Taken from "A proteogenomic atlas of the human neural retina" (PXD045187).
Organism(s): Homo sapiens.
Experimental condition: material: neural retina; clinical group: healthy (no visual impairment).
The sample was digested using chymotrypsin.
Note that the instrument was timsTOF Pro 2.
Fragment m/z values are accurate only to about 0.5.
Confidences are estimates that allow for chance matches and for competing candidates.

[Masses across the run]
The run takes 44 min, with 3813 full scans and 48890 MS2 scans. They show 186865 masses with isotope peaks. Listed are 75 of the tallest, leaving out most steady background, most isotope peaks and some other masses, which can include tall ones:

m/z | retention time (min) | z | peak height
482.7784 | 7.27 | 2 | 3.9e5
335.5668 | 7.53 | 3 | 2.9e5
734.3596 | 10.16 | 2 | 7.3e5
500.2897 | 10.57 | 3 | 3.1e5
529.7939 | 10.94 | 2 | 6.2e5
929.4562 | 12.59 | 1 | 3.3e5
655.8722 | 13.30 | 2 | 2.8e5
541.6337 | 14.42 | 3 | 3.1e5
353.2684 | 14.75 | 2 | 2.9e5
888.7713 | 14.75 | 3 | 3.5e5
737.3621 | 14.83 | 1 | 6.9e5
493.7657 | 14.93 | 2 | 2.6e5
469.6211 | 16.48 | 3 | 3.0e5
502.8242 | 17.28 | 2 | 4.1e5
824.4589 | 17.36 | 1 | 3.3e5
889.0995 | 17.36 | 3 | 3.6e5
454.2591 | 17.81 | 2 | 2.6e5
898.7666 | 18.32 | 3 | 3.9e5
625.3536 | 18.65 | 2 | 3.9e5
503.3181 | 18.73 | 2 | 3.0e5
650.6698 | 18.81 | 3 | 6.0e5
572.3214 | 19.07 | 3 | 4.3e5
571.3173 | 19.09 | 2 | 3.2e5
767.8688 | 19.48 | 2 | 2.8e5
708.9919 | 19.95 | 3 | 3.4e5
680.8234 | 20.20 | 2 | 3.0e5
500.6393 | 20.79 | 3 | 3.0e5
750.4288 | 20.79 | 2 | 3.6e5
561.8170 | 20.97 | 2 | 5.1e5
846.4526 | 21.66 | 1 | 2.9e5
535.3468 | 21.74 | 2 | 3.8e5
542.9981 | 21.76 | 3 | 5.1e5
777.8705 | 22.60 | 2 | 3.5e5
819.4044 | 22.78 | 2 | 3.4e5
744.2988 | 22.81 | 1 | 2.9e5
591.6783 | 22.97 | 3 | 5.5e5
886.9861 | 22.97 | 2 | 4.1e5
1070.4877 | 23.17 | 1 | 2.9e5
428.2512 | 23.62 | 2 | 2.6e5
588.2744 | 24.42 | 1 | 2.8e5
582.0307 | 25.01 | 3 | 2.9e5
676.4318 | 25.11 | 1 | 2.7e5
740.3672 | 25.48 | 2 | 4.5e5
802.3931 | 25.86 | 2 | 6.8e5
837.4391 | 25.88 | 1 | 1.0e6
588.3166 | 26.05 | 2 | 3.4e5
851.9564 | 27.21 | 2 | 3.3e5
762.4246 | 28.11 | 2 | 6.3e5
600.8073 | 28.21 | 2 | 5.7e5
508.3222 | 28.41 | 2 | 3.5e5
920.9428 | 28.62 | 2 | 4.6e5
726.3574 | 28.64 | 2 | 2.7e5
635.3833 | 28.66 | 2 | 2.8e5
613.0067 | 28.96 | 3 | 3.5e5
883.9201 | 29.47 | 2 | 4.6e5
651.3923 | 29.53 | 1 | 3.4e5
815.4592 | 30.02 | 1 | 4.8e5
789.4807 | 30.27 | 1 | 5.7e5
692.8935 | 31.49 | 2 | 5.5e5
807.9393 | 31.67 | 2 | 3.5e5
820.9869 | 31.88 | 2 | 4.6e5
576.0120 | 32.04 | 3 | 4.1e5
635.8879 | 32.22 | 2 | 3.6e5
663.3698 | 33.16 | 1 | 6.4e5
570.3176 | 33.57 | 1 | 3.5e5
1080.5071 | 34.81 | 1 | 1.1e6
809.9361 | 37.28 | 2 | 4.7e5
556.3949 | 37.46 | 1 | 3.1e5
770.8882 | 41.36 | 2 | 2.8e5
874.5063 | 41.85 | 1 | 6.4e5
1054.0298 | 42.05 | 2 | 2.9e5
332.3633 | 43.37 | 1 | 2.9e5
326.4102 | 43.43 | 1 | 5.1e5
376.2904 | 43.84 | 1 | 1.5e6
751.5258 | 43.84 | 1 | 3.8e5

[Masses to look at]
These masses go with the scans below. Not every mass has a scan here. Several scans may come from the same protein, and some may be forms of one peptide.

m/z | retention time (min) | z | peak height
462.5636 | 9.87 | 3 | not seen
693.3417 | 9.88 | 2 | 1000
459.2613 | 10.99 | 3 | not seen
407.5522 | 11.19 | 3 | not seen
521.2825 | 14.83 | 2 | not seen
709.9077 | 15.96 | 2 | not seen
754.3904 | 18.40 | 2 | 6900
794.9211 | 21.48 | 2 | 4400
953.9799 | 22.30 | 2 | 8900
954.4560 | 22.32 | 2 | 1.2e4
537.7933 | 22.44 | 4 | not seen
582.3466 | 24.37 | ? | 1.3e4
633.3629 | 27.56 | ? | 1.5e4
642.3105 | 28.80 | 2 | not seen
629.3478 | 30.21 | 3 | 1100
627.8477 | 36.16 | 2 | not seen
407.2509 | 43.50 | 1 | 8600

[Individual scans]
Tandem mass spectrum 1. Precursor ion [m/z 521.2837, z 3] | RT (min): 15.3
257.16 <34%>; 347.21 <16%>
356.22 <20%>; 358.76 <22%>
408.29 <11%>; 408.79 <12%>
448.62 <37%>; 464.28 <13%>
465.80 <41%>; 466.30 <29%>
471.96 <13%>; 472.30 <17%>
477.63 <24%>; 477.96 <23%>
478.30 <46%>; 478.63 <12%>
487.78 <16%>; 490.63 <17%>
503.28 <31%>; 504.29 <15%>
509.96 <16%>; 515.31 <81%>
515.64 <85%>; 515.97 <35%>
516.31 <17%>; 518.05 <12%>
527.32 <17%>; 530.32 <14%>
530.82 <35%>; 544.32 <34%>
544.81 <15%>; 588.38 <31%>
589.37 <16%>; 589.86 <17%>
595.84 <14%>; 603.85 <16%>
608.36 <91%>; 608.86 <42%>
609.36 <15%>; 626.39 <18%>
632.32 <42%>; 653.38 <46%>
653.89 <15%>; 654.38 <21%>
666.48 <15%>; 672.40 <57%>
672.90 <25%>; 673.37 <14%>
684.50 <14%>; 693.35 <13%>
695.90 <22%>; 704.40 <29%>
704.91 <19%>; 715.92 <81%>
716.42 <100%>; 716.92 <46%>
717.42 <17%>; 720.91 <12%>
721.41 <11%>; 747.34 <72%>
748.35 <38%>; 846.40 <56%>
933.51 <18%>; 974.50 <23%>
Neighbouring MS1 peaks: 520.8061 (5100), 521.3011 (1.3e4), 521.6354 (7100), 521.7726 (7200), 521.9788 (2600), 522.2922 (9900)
Call: MSKKIKVDEFVTH 0.99
Protein: Alcohol dehydrogenase class-3 (ADH5, P11766)
Ions assigned:
608.36 → y10²⁺
515.64 → p-H2O³⁺
715.92 → y12²⁺
747.34 → y6
672.40 → y11²⁺
846.40 → y7
653.38 → b11²⁺
632.32 → y5
465.80 → b8²⁺
748.35 → y6 iso1
448.62 → y11³⁺
544.32 → y9²⁺
257.16 → y2
503.28 → y4
588.38 → b5
974.50 → y8
358.76 → b6²⁺
356.22 → y3
589.37 → b5 iso1
603.85 → b10²⁺
347.21 → b3
487.78 → y8²⁺
530.32 → b9²⁺
408.29 → b7²⁺

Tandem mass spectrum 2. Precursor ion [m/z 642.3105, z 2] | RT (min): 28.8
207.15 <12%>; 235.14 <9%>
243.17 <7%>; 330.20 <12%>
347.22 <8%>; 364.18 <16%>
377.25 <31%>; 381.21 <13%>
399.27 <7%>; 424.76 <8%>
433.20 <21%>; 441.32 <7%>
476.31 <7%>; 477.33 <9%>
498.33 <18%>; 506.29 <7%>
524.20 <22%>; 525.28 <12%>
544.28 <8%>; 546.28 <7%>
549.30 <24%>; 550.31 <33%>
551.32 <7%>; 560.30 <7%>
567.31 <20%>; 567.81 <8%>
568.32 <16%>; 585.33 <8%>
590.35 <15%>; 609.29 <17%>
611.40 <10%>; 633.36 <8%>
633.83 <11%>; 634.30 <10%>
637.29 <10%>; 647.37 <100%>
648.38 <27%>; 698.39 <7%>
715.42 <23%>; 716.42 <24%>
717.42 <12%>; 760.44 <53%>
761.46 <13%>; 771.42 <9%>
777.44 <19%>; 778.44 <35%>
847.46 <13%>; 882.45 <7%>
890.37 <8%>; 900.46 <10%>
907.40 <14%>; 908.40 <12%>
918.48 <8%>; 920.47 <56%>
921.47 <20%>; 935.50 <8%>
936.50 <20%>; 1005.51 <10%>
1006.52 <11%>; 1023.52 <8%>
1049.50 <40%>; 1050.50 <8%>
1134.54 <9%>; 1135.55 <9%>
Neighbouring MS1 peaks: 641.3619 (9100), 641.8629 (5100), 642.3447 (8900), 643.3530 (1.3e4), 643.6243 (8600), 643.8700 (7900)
Call: SFEC(+57.02)IGNVKVM 0.99
Protein: Alcohol dehydrogenase class-3 (ADH5, P11766)
Ions assigned:
647.37 → y6
920.47 → y8
760.44 → y7
1049.50 → y9
377.25 → y3
648.38 → y6 iso1
524.20 → b4
921.47 → y8 iso1
609.29 → a5
364.18 → b3
590.35 → y5
907.40 → b8
761.46 → y7 iso1
207.15 → a2
637.29 → b5
1134.54 → b10
235.14 → b2
1050.50 → y9 iso1
890.37 → b8-NH3
567.81 → b10²⁺
633.36 → p-H2O²⁺
347.22 → b3-NH3
506.29 → b4-H2O
476.31 → y4

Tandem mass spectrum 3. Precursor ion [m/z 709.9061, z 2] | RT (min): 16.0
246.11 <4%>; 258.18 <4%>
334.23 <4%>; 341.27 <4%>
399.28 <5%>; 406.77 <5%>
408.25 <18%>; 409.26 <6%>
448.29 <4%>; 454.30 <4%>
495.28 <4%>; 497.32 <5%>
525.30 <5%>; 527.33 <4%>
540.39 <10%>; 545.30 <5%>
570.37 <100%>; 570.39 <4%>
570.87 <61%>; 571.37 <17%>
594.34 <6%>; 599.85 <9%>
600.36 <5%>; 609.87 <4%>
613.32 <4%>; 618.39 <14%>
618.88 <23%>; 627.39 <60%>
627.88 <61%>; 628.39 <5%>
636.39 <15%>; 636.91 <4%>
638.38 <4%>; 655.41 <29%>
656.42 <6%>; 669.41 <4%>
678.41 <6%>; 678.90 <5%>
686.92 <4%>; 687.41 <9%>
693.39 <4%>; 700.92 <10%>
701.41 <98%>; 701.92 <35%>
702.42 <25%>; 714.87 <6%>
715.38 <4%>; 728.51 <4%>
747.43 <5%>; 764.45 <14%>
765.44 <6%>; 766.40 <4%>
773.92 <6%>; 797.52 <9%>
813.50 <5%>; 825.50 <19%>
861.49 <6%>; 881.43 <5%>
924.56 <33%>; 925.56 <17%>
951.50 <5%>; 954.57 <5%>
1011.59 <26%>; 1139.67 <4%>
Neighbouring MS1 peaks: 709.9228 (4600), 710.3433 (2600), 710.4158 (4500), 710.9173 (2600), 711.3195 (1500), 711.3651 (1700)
Call: RLAKADGIVSKNF 0.99
Protein: Small ribosomal subunit protein eS21 (RPS21, P63220)
Ions assigned:
570.37 → b11²⁺
627.39 → b12²⁺ or a6
924.56 → b9
655.41 → b6
1011.59 → b10
825.50 → b8
408.25 → y3
925.56 → b9 iso1
618.39 → b12-H2O²⁺
764.45 → y7
700.92 → p-H2O²⁺
540.39 → b5
797.52 → a8
861.49 → y8-H2O
409.26 → y3 iso1
656.42 → b6 iso1
765.44 → y7 iso1
594.34 → y5
747.43 → y7-NH3
495.28 → y4
341.27 → b3
638.38 → b6-NH3
1139.67 → b11

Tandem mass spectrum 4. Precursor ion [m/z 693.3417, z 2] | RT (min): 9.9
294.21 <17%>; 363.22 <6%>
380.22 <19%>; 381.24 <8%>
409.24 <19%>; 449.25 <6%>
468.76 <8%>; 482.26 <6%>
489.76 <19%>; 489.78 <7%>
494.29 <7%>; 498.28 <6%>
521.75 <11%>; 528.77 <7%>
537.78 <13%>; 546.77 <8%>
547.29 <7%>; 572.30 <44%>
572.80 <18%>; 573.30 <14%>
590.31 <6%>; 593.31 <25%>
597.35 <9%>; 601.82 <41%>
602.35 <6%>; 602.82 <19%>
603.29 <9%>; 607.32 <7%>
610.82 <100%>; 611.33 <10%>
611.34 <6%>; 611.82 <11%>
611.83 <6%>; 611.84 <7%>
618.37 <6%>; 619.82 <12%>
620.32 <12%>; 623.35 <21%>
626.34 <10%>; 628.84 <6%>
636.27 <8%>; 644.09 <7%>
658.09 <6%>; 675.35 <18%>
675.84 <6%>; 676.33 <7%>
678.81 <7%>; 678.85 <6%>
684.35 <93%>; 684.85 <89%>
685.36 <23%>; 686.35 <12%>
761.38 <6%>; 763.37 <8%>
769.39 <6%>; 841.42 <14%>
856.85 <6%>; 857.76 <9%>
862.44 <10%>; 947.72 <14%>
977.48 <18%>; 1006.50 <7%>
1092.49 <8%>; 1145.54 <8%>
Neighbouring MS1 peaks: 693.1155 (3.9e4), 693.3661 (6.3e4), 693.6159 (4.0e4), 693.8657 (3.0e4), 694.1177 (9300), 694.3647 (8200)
Call: ELHSRPEQDKF 0.99
Protein: Dynactin subunit 2 (DCTN2, Q13561)
Ions assigned:
610.82 → b10²⁺
684.35 → p-H2O²⁺
572.30 → y9²⁺
601.82 → b10-H2O²⁺
623.35 → b5
380.22 → b3
409.24 → y3
977.48 → b8
294.21 → y2
1092.49 → b9
763.37 → y6
1006.50 → y8
449.25 → b4-H2O
363.22 → b3-NH3
628.84 → y10²⁺

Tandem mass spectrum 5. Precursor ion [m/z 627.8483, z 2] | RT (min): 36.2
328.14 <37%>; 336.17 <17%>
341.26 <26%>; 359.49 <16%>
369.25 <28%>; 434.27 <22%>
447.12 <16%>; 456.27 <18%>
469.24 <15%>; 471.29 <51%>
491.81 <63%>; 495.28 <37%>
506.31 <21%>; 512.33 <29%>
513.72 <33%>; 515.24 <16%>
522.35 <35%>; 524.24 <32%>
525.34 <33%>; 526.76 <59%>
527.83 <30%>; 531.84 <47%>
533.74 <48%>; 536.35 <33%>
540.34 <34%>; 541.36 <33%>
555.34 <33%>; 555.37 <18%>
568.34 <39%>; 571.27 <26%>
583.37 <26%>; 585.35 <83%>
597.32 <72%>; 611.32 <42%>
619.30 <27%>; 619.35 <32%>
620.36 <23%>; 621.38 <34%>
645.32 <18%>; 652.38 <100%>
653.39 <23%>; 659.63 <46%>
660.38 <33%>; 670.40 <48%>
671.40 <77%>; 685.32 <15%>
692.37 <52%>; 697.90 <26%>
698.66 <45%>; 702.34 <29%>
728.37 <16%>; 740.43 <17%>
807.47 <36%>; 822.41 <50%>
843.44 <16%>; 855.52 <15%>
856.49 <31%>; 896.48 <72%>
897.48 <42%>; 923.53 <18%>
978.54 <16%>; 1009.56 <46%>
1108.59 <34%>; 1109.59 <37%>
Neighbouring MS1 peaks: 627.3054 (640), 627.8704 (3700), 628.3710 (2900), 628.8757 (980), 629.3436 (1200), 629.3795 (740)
Call: SPIASTLPELVQ 0.99
Protein: Dynactin subunit 2 (DCTN2, Q13561)
Ions assigned:
652.38 → b7-H2O
585.35 → y5
896.48 → b9
670.40 → b7
1009.56 → b10
897.48 → b9 iso1
1108.59 → b11
369.25 → b4
341.26 → a4 or y3-H2O
653.39 → b7-H2O iso1
456.27 → b5

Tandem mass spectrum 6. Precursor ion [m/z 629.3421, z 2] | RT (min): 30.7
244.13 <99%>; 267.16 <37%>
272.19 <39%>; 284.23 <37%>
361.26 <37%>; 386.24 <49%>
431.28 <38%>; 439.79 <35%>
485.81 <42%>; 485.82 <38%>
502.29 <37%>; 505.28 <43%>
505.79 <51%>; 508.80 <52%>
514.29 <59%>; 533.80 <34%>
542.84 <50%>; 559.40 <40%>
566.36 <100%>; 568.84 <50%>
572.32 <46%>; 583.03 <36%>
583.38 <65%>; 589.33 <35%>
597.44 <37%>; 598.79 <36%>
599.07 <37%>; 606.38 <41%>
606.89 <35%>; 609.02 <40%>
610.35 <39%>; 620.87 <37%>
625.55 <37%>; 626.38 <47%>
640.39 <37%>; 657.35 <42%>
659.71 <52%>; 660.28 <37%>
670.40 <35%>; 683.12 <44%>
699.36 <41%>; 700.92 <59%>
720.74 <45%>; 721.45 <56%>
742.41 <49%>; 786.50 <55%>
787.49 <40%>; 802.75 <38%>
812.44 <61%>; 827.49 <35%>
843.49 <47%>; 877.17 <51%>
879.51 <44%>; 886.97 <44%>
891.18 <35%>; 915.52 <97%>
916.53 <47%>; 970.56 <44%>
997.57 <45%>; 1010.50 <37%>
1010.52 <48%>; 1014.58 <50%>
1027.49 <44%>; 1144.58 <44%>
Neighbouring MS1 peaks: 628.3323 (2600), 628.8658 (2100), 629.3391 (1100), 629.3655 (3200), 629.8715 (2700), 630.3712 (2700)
Call: DQVEARLQSVL 0.99
Protein: Dynactin subunit 2 (DCTN2, Q13561)
Ions assigned:
244.13 → b2
915.52 → y8
812.44 → b7
786.50 → y7
1014.58 → y9
916.53 → y8 iso1
1027.49 → b9
699.36 → b6
559.40 → y5

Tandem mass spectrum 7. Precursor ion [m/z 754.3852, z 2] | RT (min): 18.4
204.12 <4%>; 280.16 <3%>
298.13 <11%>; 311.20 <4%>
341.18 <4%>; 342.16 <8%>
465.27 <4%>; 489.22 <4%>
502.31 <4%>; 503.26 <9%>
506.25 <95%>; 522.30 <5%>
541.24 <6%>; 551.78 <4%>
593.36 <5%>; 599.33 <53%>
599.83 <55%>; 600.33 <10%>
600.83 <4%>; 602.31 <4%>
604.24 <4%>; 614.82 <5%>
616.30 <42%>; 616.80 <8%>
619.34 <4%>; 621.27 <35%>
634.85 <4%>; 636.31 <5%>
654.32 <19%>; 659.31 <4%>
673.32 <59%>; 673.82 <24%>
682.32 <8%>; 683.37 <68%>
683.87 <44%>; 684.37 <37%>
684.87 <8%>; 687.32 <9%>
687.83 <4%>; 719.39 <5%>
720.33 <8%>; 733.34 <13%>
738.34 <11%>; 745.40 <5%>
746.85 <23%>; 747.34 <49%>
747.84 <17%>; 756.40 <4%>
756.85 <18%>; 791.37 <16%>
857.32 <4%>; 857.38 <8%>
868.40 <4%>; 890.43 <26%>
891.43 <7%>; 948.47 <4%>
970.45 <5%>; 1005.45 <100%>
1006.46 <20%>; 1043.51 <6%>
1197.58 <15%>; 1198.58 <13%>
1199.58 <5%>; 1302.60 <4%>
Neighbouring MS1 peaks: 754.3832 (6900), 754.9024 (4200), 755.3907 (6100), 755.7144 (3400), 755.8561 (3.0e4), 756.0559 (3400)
Call: AAPAPGPGSGGPGPRVY 0.75
Protein: Protein phosphatase 1 regulatory subunit 14B (PPP1R14B, Q96C90), if the peptide is right
Ions assigned:
683.37 → y15²⁺
599.33 → y13²⁺
1197.58 → y13
1198.58 → y13 iso1
522.30 → y11²⁺
311.20 → b4
465.27 → b6
634.85 → y14²⁺
619.34 → b8

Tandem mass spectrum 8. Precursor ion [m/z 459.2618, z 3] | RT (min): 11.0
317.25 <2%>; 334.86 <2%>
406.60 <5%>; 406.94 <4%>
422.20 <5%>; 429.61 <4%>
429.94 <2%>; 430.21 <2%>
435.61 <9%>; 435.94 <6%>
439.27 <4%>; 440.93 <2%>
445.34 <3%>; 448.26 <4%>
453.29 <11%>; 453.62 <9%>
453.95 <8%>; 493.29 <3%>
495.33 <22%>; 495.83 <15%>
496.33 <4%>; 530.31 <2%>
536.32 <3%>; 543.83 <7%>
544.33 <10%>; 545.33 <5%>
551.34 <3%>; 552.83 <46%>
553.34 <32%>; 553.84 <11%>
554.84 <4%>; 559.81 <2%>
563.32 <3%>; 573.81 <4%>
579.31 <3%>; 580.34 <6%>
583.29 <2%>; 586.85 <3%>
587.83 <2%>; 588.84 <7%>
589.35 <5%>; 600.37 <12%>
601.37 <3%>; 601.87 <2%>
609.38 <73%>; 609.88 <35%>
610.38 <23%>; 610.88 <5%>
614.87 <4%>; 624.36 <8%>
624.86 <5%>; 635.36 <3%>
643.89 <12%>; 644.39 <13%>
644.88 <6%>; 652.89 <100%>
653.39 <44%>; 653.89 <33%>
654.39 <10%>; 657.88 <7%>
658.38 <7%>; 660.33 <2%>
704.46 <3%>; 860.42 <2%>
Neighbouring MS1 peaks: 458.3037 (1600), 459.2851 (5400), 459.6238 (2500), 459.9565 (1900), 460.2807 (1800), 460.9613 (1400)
Call: ASIDERMKKLGK 0.99
Protein: Dynactin subunit 2 (DCTN2, Q13561)
Ions assigned:
652.89 → y11²⁺
609.38 → y10²⁺
552.83 → y9²⁺
495.33 → y8²⁺
643.89 → y11-H2O²⁺
600.37 → y10-H2O²⁺
453.29 → p-H2O³⁺
435.61 → y11³⁺
704.46 → y6
445.34 → y4
317.25 → y3

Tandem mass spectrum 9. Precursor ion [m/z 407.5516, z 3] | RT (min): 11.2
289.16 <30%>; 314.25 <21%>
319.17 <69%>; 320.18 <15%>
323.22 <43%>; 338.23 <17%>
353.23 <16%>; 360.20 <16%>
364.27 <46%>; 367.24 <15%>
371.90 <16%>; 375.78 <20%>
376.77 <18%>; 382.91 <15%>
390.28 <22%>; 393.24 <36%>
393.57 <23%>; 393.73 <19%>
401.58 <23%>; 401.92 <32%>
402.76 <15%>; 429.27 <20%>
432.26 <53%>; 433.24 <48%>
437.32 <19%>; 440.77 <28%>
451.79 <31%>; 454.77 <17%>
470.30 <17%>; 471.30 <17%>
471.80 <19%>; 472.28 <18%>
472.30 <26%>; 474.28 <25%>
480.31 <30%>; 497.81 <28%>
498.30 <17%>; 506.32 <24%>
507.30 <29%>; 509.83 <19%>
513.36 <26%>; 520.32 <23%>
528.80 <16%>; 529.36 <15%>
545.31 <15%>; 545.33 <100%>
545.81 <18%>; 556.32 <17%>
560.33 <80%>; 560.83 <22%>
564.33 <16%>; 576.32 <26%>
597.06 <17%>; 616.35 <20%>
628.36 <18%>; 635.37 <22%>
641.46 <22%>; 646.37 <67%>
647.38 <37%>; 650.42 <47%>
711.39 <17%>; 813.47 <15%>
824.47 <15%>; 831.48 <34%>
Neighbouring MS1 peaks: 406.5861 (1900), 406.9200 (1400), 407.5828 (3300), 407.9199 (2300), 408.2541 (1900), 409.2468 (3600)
Call: TC(+57.02)KGKTILHY 0.99
Protein: Alcohol dehydrogenase class-3 (ADH5, P11766)
Ions assigned:
545.33 → y4
560.33 → y9²⁺
319.17 → y2
646.37 → y5
432.26 → y3
647.38 → y5 iso1
831.48 → y7
401.92 → p-H2O³⁺
451.79 → b8²⁺
480.31 → y8²⁺
520.32 → b9²⁺
390.28 → b3

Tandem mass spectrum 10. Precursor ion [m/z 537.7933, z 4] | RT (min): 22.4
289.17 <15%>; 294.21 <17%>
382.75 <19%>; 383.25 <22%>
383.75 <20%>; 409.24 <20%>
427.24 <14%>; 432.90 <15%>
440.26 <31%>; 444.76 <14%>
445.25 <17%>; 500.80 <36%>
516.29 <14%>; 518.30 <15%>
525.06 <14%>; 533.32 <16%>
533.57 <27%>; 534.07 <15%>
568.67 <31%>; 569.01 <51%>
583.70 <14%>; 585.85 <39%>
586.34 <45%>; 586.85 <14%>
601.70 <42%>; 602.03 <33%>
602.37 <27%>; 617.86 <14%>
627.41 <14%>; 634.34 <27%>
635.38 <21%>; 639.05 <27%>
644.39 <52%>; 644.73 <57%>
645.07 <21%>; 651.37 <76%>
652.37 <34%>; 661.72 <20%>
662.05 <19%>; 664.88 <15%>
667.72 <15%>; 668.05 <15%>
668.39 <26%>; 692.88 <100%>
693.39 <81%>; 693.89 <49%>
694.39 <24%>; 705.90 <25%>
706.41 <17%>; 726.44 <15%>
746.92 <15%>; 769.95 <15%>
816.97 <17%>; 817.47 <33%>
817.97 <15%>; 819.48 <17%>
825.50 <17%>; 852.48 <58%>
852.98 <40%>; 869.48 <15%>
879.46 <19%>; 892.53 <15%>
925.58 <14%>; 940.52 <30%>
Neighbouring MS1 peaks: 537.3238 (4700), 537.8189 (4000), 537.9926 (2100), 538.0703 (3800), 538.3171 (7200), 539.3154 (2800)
Call: GC(+57.02)KVAGASRIIGVDINKDKF 0.99
Protein: Alcohol dehydrogenase class-3 (ADH5, P11766)
Ions assigned:
692.88 → b14²⁺
651.37 → y5
852.48 → y16²⁺
644.73 → y18³⁺
644.39 → b7
569.01 → y16³⁺
585.85 → b12²⁺
500.80 → b10²⁺
652.37 → y5 iso1
602.03 → y17³⁺
440.26 → y7²⁺
533.57 → p-H2O⁴⁺
634.34 → y5-NH3
409.24 → y3
879.46 → y7
294.21 → y2
816.97 → y15²⁺
445.25 → b4
869.48 → b9-H2O
427.24 → b4-H2O
516.29 → b5

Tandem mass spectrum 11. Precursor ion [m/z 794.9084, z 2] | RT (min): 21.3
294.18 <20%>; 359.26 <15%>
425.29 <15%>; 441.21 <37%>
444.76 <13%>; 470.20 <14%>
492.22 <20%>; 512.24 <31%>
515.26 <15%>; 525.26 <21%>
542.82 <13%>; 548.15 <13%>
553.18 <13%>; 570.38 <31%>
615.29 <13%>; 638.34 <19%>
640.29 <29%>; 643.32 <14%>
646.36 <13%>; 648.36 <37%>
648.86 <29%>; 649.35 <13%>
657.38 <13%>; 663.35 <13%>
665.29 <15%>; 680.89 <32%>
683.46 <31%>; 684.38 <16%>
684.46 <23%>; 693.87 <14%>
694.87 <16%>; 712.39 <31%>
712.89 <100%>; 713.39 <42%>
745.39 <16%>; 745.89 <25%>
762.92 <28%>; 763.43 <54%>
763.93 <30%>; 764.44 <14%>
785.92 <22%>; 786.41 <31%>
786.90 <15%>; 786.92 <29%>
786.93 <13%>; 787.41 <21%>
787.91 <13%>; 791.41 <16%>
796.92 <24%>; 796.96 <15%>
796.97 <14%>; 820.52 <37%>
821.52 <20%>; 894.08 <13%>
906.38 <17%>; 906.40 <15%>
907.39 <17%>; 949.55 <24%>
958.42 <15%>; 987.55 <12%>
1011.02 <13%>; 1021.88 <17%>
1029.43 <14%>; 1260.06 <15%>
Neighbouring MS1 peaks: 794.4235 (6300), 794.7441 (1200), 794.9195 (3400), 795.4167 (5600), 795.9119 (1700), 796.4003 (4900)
Call: VTIKQLHEQAM(+15.99)QF 0.99
Protein: Dynactin subunit 2 (DCTN2, Q13561)
Ions assigned:
820.52 → b7
441.21 → y3
648.36 → b11²⁺
712.39 → b12²⁺
512.24 → y4
683.46 → b6
570.38 → b5
640.29 → y5
949.55 → b8
785.92 → p-H2O²⁺
294.18 → y2
821.52 → b7 iso1
638.34 → y10²⁺
906.38 → y7
745.39 → y12²⁺
684.38 → b6 iso1
694.87 → y11²⁺
425.29 → b4-NH3

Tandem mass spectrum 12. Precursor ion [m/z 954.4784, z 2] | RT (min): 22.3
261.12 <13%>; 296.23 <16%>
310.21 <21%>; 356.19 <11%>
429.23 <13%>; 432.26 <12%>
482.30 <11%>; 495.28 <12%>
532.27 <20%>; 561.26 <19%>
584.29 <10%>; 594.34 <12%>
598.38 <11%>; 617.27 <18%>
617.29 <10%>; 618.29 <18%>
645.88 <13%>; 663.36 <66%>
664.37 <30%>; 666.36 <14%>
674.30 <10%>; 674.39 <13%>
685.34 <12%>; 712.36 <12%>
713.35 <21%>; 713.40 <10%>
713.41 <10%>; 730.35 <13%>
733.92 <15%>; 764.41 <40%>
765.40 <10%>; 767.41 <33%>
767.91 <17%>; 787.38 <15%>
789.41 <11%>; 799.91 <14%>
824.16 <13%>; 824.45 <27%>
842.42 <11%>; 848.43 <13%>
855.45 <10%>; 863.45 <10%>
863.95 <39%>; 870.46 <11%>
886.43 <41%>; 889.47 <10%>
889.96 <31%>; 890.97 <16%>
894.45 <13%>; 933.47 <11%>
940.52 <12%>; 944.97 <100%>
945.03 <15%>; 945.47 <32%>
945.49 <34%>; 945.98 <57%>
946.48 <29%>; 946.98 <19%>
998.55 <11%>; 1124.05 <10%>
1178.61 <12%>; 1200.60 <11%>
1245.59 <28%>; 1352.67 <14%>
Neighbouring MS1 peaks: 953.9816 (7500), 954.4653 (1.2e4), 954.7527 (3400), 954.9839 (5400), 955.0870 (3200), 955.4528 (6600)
Call: EMLGEGLGVKETPQQ(+0.98)KY 0.45 or EMLGEGLGVKETPQ(+0.98)QKY 0.35 or EMLGEGLGVKETPQQKY as its M+1 isotope 0.10
Protein: Dynactin subunit 2 (DCTN2, Q13561)
Ions assigned for the leading candidate:
944.97 → p-H2O²⁺
886.43 → b9
863.95 → b16²⁺
889.96 → y16²⁺
664.37 → y5
824.45 → y15²⁺
310.21 → y2
532.27 → a5
561.26 → y9²⁺
617.27 → b6
767.91 → y14²⁺
787.38 → b8
730.35 → b7
894.45 → y7
261.12 → b2
712.36 → b7-H2O
1178.61 → y10
356.19 → b3-H2O
765.40 → y6

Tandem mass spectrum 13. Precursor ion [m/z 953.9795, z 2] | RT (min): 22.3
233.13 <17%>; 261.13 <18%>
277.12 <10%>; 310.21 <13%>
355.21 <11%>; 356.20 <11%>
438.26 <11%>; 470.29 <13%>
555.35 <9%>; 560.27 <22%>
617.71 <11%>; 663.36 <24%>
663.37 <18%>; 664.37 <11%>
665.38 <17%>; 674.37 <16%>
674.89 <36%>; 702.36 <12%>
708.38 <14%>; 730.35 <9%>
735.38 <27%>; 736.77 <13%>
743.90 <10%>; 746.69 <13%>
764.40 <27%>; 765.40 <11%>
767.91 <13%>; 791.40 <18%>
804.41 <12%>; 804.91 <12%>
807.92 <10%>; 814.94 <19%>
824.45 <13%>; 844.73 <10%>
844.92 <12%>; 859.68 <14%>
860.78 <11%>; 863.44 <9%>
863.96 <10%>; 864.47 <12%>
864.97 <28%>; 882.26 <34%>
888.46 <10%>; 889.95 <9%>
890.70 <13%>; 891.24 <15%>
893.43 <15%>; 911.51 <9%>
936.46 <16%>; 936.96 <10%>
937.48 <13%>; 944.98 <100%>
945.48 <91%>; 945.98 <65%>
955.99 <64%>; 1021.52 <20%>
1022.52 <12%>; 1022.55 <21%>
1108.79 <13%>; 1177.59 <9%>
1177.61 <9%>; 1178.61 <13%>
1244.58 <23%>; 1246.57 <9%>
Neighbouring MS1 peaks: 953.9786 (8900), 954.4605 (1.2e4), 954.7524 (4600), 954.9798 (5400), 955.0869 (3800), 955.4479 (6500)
Call: EMLGEGLGVKETPQQKY 0.99
Protein: Dynactin subunit 2 (DCTN2, Q13561)
Ions assigned:
944.98 → p-H2O²⁺
764.40 → y6
663.36 → y5
1244.58 → b12
560.27 → b5
1021.52 → y8
261.13 → b2
233.13 → a2
674.37 → y12²⁺
893.43 → y7
310.21 → y2
702.36 → a7
1022.52 → y8 iso1
356.20 → b3-H2O
765.40 → y6 iso1
438.26 → y3
1177.59 → y10
730.35 → b7

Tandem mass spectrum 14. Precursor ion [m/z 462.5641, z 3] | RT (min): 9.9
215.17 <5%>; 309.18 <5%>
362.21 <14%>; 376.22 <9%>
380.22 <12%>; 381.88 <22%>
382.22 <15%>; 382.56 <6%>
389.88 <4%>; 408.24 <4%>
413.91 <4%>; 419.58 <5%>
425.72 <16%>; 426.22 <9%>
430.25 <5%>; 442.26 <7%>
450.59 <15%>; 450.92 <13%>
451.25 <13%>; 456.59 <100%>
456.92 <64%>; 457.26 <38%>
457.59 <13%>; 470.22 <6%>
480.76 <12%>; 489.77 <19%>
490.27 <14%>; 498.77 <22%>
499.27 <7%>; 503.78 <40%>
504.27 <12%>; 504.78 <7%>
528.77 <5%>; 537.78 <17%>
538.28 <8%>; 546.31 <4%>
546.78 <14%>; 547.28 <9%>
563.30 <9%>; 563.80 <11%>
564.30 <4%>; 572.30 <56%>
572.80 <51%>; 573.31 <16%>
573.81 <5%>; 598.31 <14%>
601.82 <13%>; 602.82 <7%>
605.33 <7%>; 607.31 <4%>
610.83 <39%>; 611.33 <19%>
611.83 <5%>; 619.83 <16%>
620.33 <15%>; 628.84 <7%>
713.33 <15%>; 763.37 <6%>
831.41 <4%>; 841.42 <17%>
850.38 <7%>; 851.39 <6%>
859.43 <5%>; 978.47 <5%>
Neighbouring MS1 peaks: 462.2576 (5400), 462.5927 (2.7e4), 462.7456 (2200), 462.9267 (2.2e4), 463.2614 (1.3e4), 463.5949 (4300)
The same neutral mass as scan 4, at another charge and at about the same time. Shared peaks include scan 4's b3, b10²⁺, y6, y9²⁺ and y10²⁺.
Call: ELHSRPEQDKF 0.99
Protein: Dynactin subunit 2 (DCTN2, Q13561)
Ions assigned:
456.59 → p-H2O³⁺
572.30 → y9²⁺
503.78 → y8²⁺
610.83 → b10²⁺
537.78 → b9-H2O²⁺
619.83 → y10-H2O²⁺
382.22 → y6²⁺ or y9³⁺
546.78 → b9²⁺
362.21 → b3-H2O
601.82 → b10-H2O²⁺
451.25 → y7-H2O²⁺
380.22 → b3
563.30 → y9-H2O²⁺
605.33 → b5-H2O
628.84 → y10²⁺
763.37 → y6
215.17 → a2
831.41 → b7-H2O

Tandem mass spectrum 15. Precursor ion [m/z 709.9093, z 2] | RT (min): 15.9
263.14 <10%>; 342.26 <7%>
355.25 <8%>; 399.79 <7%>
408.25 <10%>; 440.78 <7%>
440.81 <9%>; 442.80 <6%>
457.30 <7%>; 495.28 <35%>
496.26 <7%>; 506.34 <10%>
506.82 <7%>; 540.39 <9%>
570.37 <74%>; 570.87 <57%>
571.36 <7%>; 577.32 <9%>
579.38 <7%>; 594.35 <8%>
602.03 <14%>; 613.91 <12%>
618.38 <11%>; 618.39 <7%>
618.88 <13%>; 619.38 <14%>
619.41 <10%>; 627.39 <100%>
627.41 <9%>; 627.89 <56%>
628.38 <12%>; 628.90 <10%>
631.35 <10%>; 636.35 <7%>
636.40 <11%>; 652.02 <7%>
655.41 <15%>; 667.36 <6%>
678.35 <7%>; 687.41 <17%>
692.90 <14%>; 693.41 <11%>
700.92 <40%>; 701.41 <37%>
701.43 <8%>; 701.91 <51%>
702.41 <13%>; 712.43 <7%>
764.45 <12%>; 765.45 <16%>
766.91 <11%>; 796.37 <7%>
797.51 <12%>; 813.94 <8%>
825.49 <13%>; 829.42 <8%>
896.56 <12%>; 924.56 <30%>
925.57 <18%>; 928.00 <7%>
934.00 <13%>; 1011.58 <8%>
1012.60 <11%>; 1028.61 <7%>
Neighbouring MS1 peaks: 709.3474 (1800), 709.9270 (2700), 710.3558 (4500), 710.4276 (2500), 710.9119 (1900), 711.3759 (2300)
Same precursor as scan 3 and at about the same time. Shared peaks include scan 3's b8, b9, b10, b11²⁺, y3, y4, y5 and y7.
Call: RLAKADGIVSKNF 0.99
Protein: Small ribosomal subunit protein eS21 (RPS21, P63220)
Ions assigned:
627.39 → b12²⁺ or a6
570.37 → b11²⁺
700.92 → p-H2O²⁺
495.28 → y4
924.56 → b9
925.57 → b9 iso1
655.41 → b6
825.49 → b8
764.45 → y7
896.56 → a9
797.51 → a8
263.14 → y2-NH3
408.25 → y3
506.34 → b10²⁺
577.32 → y5-NH3
540.39 → b5
594.35 → y5
1011.58 → b10
712.43 → b7
496.26 → y4 iso1

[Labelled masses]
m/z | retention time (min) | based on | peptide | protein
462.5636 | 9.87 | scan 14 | ELHSRPEQDKF | DCTN2
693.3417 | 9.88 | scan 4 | ELHSRPEQDKF | DCTN2
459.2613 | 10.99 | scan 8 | ASIDERMKKLGK | DCTN2
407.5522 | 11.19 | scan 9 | TC(+57.02)KGKTILHY | ADH5
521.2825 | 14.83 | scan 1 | MSKKIKVDEFVTH | ADH5
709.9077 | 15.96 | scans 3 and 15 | RLAKADGIVSKNF | RPS21
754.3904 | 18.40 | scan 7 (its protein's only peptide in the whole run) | AAPAPGPGSGGPGPRVY (uncertain) | PPP1R14B, if the peptide is right (rests on one peptide)
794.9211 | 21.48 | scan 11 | VTIKQLHEQAM(+15.99)QF | DCTN2
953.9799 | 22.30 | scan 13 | EMLGEGLGVKETPQQKY | DCTN2
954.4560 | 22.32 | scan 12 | EMLGEGLGVKETPQQ(+0.98)KY (uncertain) | DCTN2
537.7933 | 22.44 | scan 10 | GC(+57.02)KVAGASRIIGVDINKDKF | ADH5
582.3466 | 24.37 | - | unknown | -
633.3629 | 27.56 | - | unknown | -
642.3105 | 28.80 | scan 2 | SFEC(+57.02)IGNVKVM | ADH5
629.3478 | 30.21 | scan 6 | DQVEARLQSVL | DCTN2
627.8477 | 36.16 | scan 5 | SPIASTLPELVQ | DCTN2
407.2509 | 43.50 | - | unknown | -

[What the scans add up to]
- Scans 1, 2, 9 and 10: 4 peptides of Alcohol dehydrogenase class-3 (ADH5, P11766). These scans cover residues 131-140, 210-229, 265-275 and 336-348 of its 374 residues.
- Scans 4, 5, 6, 8, 11, 12, 13 and 14: 6 peptides of Dynactin subunit 2 (DCTN2, Q13561). These scans cover residues 87-103, 208-218, 277-287, 320-331, 334-346 and 390-401 of its 401 residues.